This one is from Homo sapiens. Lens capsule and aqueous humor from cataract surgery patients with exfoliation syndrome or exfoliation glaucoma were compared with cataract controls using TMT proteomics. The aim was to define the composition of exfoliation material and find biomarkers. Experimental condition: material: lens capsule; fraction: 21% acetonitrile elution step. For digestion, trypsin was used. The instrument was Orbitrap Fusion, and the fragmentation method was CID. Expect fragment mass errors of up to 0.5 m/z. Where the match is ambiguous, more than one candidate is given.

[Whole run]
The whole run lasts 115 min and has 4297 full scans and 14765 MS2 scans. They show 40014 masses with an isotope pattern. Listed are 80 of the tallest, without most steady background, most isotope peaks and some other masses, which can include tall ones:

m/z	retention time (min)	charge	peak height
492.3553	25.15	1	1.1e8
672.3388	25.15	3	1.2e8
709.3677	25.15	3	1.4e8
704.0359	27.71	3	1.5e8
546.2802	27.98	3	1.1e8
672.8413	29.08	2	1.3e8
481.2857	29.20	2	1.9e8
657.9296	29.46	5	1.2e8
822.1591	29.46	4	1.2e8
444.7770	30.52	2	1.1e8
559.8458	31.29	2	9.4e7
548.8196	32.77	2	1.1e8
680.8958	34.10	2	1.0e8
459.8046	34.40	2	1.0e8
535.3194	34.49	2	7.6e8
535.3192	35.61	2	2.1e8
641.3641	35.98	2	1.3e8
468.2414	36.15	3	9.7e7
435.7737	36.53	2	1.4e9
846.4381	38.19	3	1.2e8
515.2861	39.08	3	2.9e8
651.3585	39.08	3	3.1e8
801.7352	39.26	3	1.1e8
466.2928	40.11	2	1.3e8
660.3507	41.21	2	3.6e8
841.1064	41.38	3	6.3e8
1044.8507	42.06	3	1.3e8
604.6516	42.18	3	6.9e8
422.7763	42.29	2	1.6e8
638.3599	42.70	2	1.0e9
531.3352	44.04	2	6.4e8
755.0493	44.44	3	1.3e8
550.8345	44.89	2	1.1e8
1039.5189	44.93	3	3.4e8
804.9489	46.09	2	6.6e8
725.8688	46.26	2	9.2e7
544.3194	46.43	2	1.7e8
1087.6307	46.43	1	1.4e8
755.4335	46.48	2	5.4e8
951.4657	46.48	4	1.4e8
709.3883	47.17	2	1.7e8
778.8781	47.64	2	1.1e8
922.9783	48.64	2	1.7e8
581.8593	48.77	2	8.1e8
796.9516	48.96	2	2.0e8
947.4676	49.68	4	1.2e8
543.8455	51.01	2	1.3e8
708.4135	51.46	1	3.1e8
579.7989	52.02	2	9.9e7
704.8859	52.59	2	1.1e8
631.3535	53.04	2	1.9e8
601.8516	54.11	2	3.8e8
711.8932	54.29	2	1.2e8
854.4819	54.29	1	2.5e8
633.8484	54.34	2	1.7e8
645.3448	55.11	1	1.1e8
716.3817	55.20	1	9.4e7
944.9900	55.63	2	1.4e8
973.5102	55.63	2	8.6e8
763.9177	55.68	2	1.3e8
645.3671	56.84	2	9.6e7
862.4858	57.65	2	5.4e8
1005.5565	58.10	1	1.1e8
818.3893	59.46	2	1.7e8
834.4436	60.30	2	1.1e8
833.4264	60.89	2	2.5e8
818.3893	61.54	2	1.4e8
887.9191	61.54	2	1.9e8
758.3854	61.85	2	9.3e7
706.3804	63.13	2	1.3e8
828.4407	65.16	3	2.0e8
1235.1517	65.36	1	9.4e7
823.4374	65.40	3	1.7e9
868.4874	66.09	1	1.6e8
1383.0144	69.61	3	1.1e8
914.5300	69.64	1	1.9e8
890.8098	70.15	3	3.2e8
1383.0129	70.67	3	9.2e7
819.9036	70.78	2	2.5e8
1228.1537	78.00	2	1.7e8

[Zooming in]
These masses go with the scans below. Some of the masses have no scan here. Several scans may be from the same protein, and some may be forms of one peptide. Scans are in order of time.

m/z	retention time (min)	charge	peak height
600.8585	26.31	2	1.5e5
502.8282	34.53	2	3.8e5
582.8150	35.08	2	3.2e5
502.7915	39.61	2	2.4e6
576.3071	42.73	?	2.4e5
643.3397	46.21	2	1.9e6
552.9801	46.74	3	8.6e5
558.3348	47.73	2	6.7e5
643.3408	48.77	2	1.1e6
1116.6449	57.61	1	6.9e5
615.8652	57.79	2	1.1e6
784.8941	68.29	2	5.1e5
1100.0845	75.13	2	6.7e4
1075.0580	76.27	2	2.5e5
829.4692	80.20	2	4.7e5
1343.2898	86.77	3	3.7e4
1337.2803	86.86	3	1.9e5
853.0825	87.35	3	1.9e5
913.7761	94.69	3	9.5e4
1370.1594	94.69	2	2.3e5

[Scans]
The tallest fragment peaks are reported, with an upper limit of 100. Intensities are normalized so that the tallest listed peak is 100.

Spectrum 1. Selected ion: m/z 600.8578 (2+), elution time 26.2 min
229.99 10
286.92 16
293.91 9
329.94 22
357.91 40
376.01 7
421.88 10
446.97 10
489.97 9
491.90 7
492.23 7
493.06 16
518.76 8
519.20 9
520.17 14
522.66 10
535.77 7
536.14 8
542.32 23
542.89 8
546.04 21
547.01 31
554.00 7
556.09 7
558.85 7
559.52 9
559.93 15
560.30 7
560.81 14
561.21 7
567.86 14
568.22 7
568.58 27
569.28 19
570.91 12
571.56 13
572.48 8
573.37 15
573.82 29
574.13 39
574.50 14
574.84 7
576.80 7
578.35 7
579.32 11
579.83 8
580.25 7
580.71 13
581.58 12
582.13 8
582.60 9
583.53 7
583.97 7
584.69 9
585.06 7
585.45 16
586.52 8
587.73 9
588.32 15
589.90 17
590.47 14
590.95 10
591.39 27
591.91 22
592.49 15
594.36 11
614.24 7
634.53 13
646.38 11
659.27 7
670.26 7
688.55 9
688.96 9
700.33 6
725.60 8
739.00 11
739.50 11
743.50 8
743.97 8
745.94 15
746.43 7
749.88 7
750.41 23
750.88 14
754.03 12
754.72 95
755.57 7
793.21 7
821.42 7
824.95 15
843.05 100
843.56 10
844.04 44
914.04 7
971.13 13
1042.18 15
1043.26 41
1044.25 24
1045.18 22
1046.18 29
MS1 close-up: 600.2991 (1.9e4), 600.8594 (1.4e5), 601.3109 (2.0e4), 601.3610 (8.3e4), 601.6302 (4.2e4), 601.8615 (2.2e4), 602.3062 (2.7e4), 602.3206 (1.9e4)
Peak labels: y7 = 843.05, b2 = 357.91, p-H2O++ = 591.91, a2 = 329.94, b5 = 569.28, b1 = 286.92, b7 = 754.03, y2 = 446.97, y1 = 376.01
Best candidate: (+229.16)-GAPGGGQAK(+229.16)
Probability: 0.98

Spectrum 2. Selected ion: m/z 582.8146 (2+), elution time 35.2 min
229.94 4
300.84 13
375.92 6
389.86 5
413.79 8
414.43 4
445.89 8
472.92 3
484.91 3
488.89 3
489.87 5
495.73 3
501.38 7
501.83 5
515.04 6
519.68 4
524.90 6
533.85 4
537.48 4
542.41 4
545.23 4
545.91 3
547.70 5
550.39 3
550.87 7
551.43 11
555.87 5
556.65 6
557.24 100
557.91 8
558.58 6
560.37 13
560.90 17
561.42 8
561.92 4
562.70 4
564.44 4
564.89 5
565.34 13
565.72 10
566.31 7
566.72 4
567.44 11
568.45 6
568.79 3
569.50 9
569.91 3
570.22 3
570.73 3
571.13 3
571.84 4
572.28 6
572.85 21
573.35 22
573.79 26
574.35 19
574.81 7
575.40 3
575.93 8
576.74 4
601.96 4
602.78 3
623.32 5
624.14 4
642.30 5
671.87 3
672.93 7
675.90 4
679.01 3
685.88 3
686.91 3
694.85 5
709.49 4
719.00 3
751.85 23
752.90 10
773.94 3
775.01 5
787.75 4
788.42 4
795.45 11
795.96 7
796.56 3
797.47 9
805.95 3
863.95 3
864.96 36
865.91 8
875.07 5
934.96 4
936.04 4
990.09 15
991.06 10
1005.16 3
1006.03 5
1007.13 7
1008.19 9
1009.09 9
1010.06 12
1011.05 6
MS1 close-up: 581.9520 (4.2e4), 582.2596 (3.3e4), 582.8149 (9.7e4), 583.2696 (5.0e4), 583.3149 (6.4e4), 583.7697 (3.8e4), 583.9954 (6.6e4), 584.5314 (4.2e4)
Peak labels: p-H2O++ = 573.79, y5-H2O = 545.23
Best candidate: (+229.16)-C(+57.02)VLATTDR
Probability: 0.55

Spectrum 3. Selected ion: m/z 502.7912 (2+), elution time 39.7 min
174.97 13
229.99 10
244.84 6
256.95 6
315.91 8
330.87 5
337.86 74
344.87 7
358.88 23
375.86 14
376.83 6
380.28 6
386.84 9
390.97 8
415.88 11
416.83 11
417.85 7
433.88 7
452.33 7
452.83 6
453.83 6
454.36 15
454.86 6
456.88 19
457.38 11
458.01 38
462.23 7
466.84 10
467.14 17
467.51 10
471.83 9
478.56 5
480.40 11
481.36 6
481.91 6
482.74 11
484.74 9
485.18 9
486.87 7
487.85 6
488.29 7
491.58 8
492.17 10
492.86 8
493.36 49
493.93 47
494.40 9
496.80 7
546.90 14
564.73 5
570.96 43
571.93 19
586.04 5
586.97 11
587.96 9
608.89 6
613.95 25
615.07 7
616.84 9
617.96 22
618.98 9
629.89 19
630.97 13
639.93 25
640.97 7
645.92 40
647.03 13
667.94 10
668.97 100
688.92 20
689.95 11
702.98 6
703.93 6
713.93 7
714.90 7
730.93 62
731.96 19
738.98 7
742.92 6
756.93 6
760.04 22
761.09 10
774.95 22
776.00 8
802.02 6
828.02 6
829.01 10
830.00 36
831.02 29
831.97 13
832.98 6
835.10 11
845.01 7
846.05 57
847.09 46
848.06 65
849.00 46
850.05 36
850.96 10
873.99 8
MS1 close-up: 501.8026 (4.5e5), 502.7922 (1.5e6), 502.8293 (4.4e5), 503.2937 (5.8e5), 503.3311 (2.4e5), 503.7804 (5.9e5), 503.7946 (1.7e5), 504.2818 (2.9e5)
Peak labels: p-H2O++ = 493.36, b3 = 570.96, y6 = 645.92, b2 = 458.01, b6 = 830.00, b1 = 358.88, b3 M+1 = 571.93, y5 = 546.90, y1 = 174.97, y6 M+1 = 647.03, y4-NH3 = 416.83, y4 = 433.88, a1 = 330.87
Best candidate: (+229.16)-EVLGAMR
Probability: 0.60

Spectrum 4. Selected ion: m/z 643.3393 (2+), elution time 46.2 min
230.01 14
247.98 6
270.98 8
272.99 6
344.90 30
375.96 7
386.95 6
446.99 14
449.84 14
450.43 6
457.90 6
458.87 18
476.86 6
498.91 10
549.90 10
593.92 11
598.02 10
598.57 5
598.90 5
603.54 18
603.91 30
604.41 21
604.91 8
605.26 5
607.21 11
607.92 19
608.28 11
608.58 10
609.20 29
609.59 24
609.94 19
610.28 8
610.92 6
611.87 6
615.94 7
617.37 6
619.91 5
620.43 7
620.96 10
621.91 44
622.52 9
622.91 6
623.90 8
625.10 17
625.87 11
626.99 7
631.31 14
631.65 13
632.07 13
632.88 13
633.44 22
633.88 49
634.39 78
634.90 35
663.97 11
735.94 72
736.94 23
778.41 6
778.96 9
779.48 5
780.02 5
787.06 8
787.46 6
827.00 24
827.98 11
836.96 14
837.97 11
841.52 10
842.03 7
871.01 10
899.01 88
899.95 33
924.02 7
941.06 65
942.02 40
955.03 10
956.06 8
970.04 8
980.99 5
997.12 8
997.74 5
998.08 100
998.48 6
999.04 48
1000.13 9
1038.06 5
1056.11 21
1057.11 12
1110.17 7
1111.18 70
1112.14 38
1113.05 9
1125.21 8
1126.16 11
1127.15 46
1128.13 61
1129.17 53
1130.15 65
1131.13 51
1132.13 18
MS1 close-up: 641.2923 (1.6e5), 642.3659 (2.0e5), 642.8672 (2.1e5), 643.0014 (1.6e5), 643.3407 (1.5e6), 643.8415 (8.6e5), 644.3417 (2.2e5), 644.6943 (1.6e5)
Peak labels: b6 = 998.08, b5 = 899.01, b4 = 735.94, b7 = 1111.18, y7 = 941.06, p-H2O++ = 633.88, b3 = 621.91, y7 M+1 = 942.02, b7 M+1 = 1112.14, b5 M+1 = 899.95, b3-H2O = 603.91, b1 = 344.90, y6 = 827.00, b4 M+1 = 736.94, b2 = 458.87, a3 = 593.92, y6 M+1 = 827.98, y5 = 663.97, y4 = 549.90, y7-NH3 = 924.02, y3 = 386.95
Best candidate: (+229.16)-N(+0.98)NYNYVIR
Probability: 0.85
Other candidates: (+229.16)-NN(+0.98)YNYVIR 0.10

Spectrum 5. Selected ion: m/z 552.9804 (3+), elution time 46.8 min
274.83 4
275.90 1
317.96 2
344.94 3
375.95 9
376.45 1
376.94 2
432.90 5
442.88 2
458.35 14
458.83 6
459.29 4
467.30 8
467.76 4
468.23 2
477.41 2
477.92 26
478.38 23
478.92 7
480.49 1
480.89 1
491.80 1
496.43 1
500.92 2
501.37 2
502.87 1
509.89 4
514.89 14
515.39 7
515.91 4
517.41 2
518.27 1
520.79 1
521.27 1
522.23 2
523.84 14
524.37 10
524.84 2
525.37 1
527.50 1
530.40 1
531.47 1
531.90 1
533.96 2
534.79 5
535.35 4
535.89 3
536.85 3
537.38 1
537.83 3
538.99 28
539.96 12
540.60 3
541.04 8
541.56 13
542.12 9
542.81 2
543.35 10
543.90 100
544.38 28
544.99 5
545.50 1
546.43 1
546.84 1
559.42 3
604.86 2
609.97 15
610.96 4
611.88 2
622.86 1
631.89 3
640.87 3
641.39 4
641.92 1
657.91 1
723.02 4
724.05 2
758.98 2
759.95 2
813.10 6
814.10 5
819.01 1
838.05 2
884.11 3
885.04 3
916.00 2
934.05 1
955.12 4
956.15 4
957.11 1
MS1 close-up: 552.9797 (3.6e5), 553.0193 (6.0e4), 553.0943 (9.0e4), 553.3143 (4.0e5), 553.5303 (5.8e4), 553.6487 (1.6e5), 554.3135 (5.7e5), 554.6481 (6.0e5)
Peak labels: y2 = 538.99, y3 = 609.97, b9++ = 523.84, y2 M+1 = 539.96, y1 = 375.95, y3 M+1 = 610.96
Best candidate: ESHRLPVDIAYK(+229.16)
Probability: 0.95

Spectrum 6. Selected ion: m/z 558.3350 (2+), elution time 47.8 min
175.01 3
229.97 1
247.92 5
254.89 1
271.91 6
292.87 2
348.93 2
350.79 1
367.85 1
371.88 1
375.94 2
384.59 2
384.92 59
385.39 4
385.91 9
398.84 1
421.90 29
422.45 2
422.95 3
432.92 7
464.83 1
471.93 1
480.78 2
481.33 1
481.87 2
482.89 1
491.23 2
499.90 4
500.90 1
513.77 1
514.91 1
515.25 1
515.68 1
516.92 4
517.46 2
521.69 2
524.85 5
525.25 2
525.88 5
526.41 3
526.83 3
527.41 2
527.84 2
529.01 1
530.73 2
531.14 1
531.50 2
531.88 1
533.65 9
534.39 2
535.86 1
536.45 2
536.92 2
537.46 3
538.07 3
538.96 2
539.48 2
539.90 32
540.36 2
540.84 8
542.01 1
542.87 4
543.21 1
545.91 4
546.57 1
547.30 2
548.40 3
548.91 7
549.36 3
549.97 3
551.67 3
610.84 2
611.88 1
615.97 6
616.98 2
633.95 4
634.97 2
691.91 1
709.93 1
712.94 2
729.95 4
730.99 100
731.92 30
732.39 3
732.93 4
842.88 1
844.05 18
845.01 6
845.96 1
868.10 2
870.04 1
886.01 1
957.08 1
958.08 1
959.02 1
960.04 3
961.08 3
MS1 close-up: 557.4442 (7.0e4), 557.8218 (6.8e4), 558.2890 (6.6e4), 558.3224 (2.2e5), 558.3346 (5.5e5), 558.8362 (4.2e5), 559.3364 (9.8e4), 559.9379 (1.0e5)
Peak labels: b5 = 730.99, y3 = 384.92, b5 M+1 = 731.92, b6 = 844.05, y2 = 271.91, b4 = 615.97, b6 M+1 = 845.01, y4 = 499.90, b3 = 516.92, b4 M+1 = 616.98, y4 M+1 = 500.90
Best candidate: (+229.16)-SSLVN(+0.98)IPR
Probability: 0.90

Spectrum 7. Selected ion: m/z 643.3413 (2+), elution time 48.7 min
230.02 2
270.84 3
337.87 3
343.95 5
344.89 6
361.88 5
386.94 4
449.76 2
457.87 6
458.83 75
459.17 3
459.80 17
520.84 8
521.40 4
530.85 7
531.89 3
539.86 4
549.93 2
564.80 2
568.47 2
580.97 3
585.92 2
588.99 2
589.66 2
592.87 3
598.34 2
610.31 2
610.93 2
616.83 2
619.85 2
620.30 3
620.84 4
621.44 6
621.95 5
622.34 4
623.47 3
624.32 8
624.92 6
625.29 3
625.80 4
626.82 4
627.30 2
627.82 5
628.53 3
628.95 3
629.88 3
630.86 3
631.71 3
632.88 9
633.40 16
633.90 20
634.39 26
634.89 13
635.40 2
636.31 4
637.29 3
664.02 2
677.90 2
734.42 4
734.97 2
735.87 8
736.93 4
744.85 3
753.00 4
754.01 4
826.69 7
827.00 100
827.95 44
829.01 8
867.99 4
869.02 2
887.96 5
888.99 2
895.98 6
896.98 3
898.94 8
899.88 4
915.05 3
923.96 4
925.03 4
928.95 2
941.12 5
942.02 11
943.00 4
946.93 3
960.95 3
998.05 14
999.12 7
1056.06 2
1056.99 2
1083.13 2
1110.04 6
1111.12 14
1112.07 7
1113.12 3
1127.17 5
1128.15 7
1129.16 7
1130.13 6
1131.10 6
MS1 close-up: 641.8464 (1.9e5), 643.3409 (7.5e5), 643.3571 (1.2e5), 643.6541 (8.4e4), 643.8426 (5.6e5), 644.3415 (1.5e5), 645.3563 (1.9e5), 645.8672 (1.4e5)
Same precursor as scan 4, but 3 min later. A modification may sit on another residue here, which would move the fragments between the two sites. Shared peaks include that scan's b4, b5, b6, b7, y3, y4, y5 and y6.
Peak labels: y6 = 827.00, b2 = 458.83, y6 M+1 = 827.95, p-H2O++ = 633.90, b7 = 1111.12, b6 = 998.05, y7 = 942.02, b5 = 898.94, b4 = 735.87, b7 M+1 = 1112.07, b6 M+1 = 999.12, b3 = 621.95, b1 = 343.95, b5 M+1 = 899.88, y7 M+1 = 943.00, b4 M+1 = 736.93, y3 = 386.94, y5 = 664.02, y4 = 549.93
Best candidate: (+229.16)-NN(+0.98)YNYVIR
Probability: 0.80
Other candidates: (+229.16)-N(+0.98)NYNYVIR 0.15

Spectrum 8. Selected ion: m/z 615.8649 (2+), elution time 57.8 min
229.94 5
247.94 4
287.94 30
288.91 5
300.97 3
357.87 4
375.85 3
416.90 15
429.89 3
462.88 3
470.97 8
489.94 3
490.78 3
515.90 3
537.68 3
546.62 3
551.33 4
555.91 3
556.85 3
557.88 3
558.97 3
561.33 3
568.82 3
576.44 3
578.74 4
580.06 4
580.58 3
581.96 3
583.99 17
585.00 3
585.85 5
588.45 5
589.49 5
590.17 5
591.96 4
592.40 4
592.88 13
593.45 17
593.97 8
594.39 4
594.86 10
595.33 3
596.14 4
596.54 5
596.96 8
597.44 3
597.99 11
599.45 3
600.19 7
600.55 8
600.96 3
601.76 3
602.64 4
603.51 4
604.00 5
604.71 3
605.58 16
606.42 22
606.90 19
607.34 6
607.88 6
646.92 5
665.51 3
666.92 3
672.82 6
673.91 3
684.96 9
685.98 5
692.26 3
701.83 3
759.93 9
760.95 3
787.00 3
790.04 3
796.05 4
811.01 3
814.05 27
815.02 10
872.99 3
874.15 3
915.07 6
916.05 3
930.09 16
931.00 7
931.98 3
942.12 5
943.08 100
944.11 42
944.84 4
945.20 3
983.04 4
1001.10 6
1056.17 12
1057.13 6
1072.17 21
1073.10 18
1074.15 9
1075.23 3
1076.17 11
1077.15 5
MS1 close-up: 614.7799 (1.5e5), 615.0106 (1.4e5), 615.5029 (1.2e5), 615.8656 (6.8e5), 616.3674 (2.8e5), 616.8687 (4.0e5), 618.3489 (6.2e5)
Peak labels: b7 = 943.08, b7 M+1 = 944.11, y2 = 287.94, b6 = 814.05, p-H2O++ = 606.42, b4 = 583.99, y8 = 930.09, y3 = 416.90, b8 = 1056.17, b6 M+1 = 815.02, b5 = 684.96, y6 = 759.93, b3 = 470.97, y8 M+1 = 931.00, b8 M+1 = 1057.13, y5 = 646.92, b5 M+1 = 685.98, b2 = 357.87, b6-H2O = 796.05, b4 M+1 = 585.00, y6 M+1 = 760.95
Best candidate: (+229.16)-AGLLTEEIR
Probability: 0.95

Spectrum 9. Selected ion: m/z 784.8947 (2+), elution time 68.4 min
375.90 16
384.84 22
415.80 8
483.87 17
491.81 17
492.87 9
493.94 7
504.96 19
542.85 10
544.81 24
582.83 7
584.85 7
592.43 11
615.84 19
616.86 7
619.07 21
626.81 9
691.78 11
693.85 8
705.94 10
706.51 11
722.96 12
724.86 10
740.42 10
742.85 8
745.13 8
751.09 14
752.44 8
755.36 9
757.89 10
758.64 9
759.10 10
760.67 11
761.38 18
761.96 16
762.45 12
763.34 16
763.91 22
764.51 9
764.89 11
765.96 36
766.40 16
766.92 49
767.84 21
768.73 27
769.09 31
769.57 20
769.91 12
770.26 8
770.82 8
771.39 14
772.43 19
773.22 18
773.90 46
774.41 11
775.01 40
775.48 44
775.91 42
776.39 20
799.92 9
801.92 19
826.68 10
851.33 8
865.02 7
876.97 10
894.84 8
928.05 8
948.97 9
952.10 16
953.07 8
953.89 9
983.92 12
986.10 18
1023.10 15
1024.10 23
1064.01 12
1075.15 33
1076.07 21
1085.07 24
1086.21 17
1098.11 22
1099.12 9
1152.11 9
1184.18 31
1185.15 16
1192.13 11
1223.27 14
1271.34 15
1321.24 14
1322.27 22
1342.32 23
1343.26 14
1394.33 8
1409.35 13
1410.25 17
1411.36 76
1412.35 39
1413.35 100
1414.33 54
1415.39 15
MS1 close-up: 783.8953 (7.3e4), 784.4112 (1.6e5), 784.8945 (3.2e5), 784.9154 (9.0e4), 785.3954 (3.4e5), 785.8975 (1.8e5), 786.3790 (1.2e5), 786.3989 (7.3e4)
Peak labels: y4 = 766.92, p-H2O++ = 775.48, b2 = 544.81, y6 = 1024.10, y4 M+1 = 767.84, b4 = 801.92, y2 = 504.96, y1 = 375.90, b6 = 1064.01, b5 = 948.97, b1 = 415.80
Best candidate: (+229.16)-WEC(+57.02)PFDEK(+229.16)
Probability: 0.90

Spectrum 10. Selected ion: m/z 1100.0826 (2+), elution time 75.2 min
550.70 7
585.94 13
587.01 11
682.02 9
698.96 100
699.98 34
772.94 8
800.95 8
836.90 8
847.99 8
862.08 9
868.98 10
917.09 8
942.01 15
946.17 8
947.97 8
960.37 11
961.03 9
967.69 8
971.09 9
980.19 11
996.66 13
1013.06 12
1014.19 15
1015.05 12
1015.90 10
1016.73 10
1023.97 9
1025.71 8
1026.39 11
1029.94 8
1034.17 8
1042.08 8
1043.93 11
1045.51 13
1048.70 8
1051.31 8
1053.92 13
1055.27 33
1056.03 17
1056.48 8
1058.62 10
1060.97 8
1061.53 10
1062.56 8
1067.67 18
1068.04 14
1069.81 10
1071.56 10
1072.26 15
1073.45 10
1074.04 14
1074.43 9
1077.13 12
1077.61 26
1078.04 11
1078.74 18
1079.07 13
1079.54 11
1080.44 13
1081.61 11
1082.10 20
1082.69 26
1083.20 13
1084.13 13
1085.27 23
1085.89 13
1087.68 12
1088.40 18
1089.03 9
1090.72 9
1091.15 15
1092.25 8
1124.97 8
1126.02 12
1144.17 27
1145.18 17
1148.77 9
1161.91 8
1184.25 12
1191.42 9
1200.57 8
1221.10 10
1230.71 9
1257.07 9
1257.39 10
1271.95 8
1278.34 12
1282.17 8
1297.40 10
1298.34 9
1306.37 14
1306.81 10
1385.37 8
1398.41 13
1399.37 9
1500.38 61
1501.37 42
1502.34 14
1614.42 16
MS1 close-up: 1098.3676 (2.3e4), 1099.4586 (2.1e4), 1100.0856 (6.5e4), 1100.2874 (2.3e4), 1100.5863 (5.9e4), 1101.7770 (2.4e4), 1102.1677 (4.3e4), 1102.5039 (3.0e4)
Peak labels: y6 = 698.96, b11 = 1500.38, b11 M+1 = 1501.37, y6 M+1 = 699.98, y9 = 1055.27, b8 = 1144.17, b8 M+1 = 1145.18, y8 = 942.01, y12 = 1398.41, y5 = 585.94, y10 = 1184.25, b9 = 1257.39, y11 = 1297.40, p-H2O++ = 1090.72, y12 M+1 = 1399.37, y6-NH3 = 682.02, y11 M+1 = 1298.34, b5 = 800.95, a5 = 772.94, b10 = 1385.37
Best candidate: (+229.16)-AEGQWTLEIQDLPSQVR
Probability: 0.95

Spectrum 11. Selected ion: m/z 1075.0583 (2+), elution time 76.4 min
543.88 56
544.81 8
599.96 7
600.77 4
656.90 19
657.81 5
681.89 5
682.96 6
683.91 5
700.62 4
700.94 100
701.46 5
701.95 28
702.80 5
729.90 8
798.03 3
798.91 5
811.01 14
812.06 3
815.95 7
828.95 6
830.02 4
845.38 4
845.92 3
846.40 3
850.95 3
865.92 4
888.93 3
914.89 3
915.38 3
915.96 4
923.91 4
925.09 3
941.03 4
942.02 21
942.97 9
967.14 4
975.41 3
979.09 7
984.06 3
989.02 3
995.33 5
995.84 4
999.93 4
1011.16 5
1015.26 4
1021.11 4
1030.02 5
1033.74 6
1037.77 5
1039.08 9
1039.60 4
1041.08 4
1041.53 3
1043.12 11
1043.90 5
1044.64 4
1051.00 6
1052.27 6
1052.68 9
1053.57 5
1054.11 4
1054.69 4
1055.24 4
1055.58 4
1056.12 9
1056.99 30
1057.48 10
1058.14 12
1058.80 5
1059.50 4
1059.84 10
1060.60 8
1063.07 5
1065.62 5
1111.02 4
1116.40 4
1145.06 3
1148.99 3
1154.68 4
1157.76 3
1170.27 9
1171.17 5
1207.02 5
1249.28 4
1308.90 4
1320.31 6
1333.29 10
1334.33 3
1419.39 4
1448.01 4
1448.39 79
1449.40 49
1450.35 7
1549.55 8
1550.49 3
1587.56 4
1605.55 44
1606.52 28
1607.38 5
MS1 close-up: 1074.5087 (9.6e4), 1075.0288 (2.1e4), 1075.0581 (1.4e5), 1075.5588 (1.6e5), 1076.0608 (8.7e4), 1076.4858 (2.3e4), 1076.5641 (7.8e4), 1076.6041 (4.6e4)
Peak labels: y6 = 700.94, b11 = 1448.39, b4 = 543.88, b11 M+1 = 1449.40, y13 = 1605.55, y13 M+1 = 1606.52, b6-H2O = 811.01, b10 = 1333.29, b9 = 1170.27, b4 M+1 = 544.81, b5 = 729.90, b12 = 1549.55, y5 = 599.96, y8 = 979.09, y7 = 815.95, y11 = 1320.31, b9 M+1 = 1171.17, y13-H2O = 1587.56, y12 = 1419.39, b6-H2O M+1 = 812.06, b12 M+1 = 1550.49, b10 M+1 = 1334.33
Best candidate: (+229.16)-AAGDWVLEVYDTPSQLR
Probability: 0.85

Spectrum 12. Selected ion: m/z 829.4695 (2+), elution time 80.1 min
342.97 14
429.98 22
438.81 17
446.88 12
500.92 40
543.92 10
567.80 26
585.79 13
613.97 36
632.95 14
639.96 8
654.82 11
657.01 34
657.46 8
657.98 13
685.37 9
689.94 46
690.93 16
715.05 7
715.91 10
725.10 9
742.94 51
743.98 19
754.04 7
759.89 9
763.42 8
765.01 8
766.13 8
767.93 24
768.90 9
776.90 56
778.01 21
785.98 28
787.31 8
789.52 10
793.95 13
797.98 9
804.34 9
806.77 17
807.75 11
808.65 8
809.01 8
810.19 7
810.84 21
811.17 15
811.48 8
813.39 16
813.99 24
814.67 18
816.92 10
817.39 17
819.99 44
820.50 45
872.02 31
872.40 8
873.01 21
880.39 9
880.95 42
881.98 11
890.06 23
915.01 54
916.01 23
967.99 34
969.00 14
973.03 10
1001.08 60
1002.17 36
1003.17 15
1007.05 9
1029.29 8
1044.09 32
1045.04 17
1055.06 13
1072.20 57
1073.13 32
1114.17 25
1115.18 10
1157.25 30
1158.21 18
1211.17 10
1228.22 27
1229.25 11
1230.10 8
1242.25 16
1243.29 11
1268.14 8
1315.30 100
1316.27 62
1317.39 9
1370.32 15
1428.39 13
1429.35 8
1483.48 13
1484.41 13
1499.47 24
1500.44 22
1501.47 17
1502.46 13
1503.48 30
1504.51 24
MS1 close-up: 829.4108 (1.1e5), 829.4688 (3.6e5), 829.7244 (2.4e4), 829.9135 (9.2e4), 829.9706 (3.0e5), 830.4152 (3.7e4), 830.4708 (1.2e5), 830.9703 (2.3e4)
Peak labels: y12 = 1315.30, y12 M+1 = 1316.27, b7 = 915.01, y6 = 742.94, p-H2O++ = 820.50, y4 or b3 = 500.92, y5 = 613.97, b8 = 1044.09, y10 or b9 = 1157.25, y11 = 1228.22, b7 M+1 = 916.01, b2 = 429.98, y6 M+1 = 743.98, b8 M+1 = 1045.04, b1 = 342.97, b12 = 1483.48, b12 M+1 = 1484.41, y11 M+1 = 1229.25, b6-H2O = 797.98, y6-H2O = 725.10
Best candidate: (+229.16)-ISAEADVELNLVR
Probability: 0.85

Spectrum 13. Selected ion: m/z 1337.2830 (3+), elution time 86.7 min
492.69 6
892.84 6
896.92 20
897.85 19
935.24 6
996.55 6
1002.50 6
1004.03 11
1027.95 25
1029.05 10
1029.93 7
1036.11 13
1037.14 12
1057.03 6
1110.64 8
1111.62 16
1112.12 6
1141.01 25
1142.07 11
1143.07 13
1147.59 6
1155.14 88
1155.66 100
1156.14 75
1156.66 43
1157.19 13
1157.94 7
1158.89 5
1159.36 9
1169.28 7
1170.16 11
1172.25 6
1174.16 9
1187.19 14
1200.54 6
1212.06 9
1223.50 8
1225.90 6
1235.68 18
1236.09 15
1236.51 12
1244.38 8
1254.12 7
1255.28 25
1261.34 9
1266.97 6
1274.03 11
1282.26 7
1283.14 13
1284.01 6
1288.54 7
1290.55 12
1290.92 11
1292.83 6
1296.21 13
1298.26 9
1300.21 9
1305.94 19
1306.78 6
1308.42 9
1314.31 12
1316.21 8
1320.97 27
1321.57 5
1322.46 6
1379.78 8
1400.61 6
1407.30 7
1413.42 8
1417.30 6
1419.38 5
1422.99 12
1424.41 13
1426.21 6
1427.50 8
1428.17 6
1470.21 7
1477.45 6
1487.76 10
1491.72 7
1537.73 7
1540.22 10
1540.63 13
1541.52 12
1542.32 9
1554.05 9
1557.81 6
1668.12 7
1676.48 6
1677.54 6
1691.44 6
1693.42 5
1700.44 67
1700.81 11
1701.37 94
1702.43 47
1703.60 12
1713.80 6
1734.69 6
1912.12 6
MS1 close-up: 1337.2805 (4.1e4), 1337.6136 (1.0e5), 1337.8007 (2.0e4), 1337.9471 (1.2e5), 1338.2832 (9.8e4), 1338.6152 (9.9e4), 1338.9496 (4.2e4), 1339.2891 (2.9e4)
Peak labels: y19++ = 1155.66, b13 = 1700.44, y9 = 1141.01, y8 = 1027.95, y7 = 896.92, y20++ = 1235.68, y10-H2O = 1236.09, b7 = 1036.11, y9 M+1 = 1142.07, b16++ = 1004.03, y8 M+1 = 1029.05, y25++ = 1487.76, b18++ = 1110.64, y10 = 1254.12, y26++ = 1537.73, b6 = 935.24, y11 = 1417.30
Best candidate: (+229.16)-DTVNLYTSSGC(+57.02)LC(+57.02)PPLNVNEEYIIMGYEDEER
Probability: 0.90

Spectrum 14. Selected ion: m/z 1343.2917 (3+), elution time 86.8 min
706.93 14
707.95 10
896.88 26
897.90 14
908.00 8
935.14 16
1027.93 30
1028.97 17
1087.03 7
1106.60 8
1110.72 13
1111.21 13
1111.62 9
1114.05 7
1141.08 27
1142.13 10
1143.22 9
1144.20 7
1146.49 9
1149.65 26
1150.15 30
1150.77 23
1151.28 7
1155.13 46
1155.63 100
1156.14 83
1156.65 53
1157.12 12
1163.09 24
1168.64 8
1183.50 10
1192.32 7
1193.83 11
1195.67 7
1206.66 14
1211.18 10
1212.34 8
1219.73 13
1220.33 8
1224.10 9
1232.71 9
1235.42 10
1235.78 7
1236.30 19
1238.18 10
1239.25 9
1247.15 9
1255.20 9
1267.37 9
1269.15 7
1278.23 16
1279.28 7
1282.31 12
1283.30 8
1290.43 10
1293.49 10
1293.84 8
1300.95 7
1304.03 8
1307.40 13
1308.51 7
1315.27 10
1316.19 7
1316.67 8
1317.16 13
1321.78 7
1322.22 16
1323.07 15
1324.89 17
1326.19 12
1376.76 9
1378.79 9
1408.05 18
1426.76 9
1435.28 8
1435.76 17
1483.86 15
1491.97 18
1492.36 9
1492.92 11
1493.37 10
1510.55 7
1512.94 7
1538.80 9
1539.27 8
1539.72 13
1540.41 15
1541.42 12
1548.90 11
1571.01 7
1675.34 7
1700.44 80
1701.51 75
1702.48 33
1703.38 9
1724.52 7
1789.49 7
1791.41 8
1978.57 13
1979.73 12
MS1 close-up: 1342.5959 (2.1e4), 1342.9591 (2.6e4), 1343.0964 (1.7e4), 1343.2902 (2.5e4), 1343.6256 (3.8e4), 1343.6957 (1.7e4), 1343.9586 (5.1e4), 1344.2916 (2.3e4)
Peak labels: b13 = 1700.44, b13 M+1 = 1701.51, y7 = 896.88, b6 = 935.14, b12 = 1540.41, y7 M+1 = 897.90, b18++ = 1110.72, b12 M+1 = 1541.42, b10 = 1267.37, b23++ = 1435.28, b9-H2O = 1192.32
Best candidate: (+229.16)-DTVNLYTSSGC(+57.02)LC(+57.02)PPLNVNEEYIIM(+15.99)GYEDEER with an M+2 precursor
Probability: 0.30

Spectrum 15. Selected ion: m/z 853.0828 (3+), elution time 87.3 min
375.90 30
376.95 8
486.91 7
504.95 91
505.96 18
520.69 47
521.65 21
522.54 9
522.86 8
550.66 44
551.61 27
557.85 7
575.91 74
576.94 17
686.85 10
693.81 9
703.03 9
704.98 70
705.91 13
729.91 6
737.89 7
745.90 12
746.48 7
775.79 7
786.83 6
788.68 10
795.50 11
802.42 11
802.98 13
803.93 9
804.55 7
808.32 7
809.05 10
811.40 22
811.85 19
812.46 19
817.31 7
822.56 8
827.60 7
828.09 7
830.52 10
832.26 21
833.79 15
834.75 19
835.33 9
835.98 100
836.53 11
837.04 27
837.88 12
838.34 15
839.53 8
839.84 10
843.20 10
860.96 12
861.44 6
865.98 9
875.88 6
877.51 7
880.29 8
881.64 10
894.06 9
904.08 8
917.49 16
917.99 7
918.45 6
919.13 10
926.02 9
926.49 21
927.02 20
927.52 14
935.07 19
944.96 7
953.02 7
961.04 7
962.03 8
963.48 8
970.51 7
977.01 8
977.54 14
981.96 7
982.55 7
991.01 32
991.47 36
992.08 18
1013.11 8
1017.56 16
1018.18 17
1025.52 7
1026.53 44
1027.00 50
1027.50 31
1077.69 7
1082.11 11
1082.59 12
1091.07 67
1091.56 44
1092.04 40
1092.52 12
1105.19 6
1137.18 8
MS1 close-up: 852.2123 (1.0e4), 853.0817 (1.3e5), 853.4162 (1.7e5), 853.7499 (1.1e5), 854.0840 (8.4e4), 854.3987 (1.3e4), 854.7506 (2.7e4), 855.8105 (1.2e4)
Peak labels: y5 = 835.98, y2 = 504.95, y3 = 575.91, y4 = 704.98, b20++ = 1091.07, b19++ = 1027.00, b18++ = 991.47, y1 = 375.90, b17++ = 926.49, y6 = 935.07, b15++ = 811.85, y2 M+1 = 505.96, y3 M+1 = 576.94, y4 M+1 = 705.91, b8 or b16++ = 860.96, b14++ = 745.90, y8 = 1137.18, y1 M+1 = 376.95, y2-H2O = 486.91, b10 = 1105.19
Best candidate: VSHLYGFGLMDAEAMVMEAEK(+229.16)
Probability: 0.99

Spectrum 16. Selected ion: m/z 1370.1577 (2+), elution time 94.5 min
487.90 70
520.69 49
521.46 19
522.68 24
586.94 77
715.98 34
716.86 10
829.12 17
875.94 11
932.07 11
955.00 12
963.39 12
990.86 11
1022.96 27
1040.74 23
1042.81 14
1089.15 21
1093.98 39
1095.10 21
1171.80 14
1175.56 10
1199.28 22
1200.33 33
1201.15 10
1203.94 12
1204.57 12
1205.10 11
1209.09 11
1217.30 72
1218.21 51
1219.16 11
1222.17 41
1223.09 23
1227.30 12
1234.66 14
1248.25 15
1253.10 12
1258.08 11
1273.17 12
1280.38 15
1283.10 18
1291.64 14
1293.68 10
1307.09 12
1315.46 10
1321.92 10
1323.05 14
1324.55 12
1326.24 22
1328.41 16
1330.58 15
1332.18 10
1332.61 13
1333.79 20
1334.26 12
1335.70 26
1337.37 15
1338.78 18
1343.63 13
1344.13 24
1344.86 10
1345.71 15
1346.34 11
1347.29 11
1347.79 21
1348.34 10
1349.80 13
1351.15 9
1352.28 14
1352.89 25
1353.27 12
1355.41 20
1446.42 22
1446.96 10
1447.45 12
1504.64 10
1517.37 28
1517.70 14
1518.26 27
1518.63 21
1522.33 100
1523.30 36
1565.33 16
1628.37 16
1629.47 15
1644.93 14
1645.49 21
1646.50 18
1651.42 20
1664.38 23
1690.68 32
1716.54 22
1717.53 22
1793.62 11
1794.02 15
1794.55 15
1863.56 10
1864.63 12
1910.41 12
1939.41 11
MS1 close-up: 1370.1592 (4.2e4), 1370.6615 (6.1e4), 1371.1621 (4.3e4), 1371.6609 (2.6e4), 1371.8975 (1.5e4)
Peak labels: b11 = 1522.33, b3 = 586.94, y10 = 1217.30, y4 = 487.90, y10 M+1 = 1218.21, b8 = 1222.17, b11 M+1 = 1523.30, b4 or y6 = 715.98, y10-NH3 = 1200.33, y13 = 1517.37, b8 M+1 = 1223.09, y10-H2O = 1199.28, y15 M+1 = 1717.53, y12 = 1446.42, y15 = 1716.54, y9 = 1089.15, y14 = 1645.49, y14 M+1 = 1646.50, y7 = 829.12, b14 = 1910.41, y16 M+1 = 1864.63, y16++ = 932.07, b5 = 875.94, y16 = 1863.56, y10-NH3 M+1 = 1201.15
Best candidate: (+229.16)-ELDEC(+57.02)FAQANDQMEILDSLIR
Probability: 0.99

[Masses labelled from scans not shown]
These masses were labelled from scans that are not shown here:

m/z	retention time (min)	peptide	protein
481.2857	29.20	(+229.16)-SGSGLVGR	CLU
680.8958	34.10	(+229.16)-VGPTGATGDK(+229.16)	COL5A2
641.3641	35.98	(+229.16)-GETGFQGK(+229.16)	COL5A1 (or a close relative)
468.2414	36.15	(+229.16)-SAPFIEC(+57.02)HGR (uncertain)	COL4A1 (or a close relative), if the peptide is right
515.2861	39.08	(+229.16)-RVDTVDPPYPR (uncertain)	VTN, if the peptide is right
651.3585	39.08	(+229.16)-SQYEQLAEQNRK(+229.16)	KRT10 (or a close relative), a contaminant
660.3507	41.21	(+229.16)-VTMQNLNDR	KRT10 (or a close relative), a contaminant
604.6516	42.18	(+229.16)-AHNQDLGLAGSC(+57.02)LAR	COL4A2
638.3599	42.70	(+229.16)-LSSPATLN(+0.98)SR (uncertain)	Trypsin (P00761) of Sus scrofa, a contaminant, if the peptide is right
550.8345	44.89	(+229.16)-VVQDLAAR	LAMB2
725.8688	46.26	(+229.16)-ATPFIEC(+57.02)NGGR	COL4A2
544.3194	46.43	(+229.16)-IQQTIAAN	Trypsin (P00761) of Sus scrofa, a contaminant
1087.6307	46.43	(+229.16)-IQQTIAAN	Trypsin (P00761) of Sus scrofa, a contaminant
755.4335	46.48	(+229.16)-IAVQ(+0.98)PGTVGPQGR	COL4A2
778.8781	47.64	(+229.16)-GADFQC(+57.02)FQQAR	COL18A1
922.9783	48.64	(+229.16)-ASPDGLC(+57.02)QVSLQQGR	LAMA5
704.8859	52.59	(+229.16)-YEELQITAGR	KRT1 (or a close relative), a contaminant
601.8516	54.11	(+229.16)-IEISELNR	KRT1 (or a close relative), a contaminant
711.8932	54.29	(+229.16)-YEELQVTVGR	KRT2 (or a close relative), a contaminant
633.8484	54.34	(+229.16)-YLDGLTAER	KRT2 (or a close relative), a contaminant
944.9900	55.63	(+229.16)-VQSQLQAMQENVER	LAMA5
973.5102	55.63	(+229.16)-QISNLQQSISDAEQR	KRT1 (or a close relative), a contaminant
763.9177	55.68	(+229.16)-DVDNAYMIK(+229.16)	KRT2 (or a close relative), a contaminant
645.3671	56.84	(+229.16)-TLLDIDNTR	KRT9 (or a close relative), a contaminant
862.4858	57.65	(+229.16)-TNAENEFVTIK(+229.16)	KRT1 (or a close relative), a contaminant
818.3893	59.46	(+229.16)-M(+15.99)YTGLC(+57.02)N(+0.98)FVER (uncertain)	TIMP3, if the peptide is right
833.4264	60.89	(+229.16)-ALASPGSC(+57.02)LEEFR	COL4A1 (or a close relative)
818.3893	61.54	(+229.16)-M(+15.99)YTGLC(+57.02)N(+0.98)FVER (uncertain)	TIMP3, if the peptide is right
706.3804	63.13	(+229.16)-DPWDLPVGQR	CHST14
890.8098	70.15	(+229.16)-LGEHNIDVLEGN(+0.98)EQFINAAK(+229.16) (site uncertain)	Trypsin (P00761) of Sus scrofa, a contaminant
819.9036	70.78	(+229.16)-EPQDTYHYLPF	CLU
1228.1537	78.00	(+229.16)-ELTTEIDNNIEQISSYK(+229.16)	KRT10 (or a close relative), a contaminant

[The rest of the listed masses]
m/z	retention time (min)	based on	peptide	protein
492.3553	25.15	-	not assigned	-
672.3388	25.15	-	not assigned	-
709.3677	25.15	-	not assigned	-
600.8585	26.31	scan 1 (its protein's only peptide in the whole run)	(+229.16)-GAPGGGQAK(+229.16)	DIPK1C (rests on one peptide)
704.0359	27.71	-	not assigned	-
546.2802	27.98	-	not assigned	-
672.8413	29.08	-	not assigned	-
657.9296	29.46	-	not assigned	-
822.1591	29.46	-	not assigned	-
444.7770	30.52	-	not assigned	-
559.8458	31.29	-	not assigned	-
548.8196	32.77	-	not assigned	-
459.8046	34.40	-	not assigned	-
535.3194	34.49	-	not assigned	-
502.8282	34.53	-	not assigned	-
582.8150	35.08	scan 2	(+229.16)-C(+57.02)VLATTDR (uncertain)	AQP1, if the peptide is right
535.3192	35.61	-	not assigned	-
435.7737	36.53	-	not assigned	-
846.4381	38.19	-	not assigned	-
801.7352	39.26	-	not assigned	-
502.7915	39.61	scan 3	(+229.16)-EVLGAMR (uncertain)	-
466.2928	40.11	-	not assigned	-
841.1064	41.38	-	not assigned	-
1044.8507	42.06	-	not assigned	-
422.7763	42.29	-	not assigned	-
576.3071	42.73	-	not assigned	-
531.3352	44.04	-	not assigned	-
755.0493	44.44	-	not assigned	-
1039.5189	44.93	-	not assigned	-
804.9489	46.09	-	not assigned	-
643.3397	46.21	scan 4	(+229.16)-N(+0.98)NYNYVIR (site uncertain)	FRZB
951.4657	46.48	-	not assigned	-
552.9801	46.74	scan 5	ESHRLPVDIAYK(+229.16)	DSP
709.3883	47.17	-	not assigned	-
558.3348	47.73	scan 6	(+229.16)-SSLVN(+0.98)IPR	FRZB
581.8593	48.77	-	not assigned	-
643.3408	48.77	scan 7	(+229.16)-NN(+0.98)YNYVIR (site uncertain)	FRZB
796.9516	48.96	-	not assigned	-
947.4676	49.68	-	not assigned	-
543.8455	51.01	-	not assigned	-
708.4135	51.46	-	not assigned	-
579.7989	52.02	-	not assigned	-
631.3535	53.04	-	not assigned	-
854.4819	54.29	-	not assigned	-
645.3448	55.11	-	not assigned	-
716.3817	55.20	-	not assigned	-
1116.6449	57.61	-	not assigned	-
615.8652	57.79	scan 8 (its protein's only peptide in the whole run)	(+229.16)-AGLLTEEIR	A2ML1 (rests on one peptide)
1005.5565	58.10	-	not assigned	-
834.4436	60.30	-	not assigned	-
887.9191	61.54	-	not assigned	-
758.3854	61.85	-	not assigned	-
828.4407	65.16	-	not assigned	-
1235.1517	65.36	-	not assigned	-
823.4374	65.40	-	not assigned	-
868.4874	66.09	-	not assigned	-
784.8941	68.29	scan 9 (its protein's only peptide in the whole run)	(+229.16)-WEC(+57.02)PFDEK(+229.16)	DNAH12 (rests on one peptide)
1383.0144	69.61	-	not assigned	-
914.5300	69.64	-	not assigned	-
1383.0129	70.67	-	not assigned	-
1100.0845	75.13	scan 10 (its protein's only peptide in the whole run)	(+229.16)-AEGQWTLEIQDLPSQVR	PCSK6 (rests on one peptide)
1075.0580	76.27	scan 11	(+229.16)-AAGDWVLEVYDTPSQLR	PCSK5
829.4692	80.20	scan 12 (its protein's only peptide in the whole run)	(+229.16)-ISAEADVELNLVR	NPRL2 (rests on one peptide)
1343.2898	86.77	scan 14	(+229.16)-DTVNLYTSSGC(+57.02)LC(+57.02)PPLNVNEEYIIM(+15.99)GYEDEER with an M+2 precursor (only a guess)	FRZB, if the peptide is right
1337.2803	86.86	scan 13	(+229.16)-DTVNLYTSSGC(+57.02)LC(+57.02)PPLNVNEEYIIMGYEDEER	FRZB
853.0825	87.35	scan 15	VSHLYGFGLMDAEAMVMEAEK(+229.16)	PCSK5
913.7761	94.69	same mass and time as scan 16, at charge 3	(+229.16)-ELDEC(+57.02)FAQANDQMEILDSLIR	DSP
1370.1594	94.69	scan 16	(+229.16)-ELDEC(+57.02)FAQANDQMEILDSLIR	DSP

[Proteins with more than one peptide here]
- Scans 4, 6, 7 and 13: 3 peptides of Secreted frizzled-related protein 3 (FRZB, Q92765). These scans cover residues 193-200 and 225-264 of its 325 residues. Scan 14 may belong here too.
- Scans 5 and 16: 2 peptides of Desmoplakin (DSP, P15924). These scans cover residues 106-126 and 2382-2393 of its 2871 residues.
- Scans 11 and 15: 2 peptides of Proprotein convertase subtilisin/kexin type 5 (PCSK5, Q92824). These scans cover residues 438-458 and 564-580 of its 1860 residues.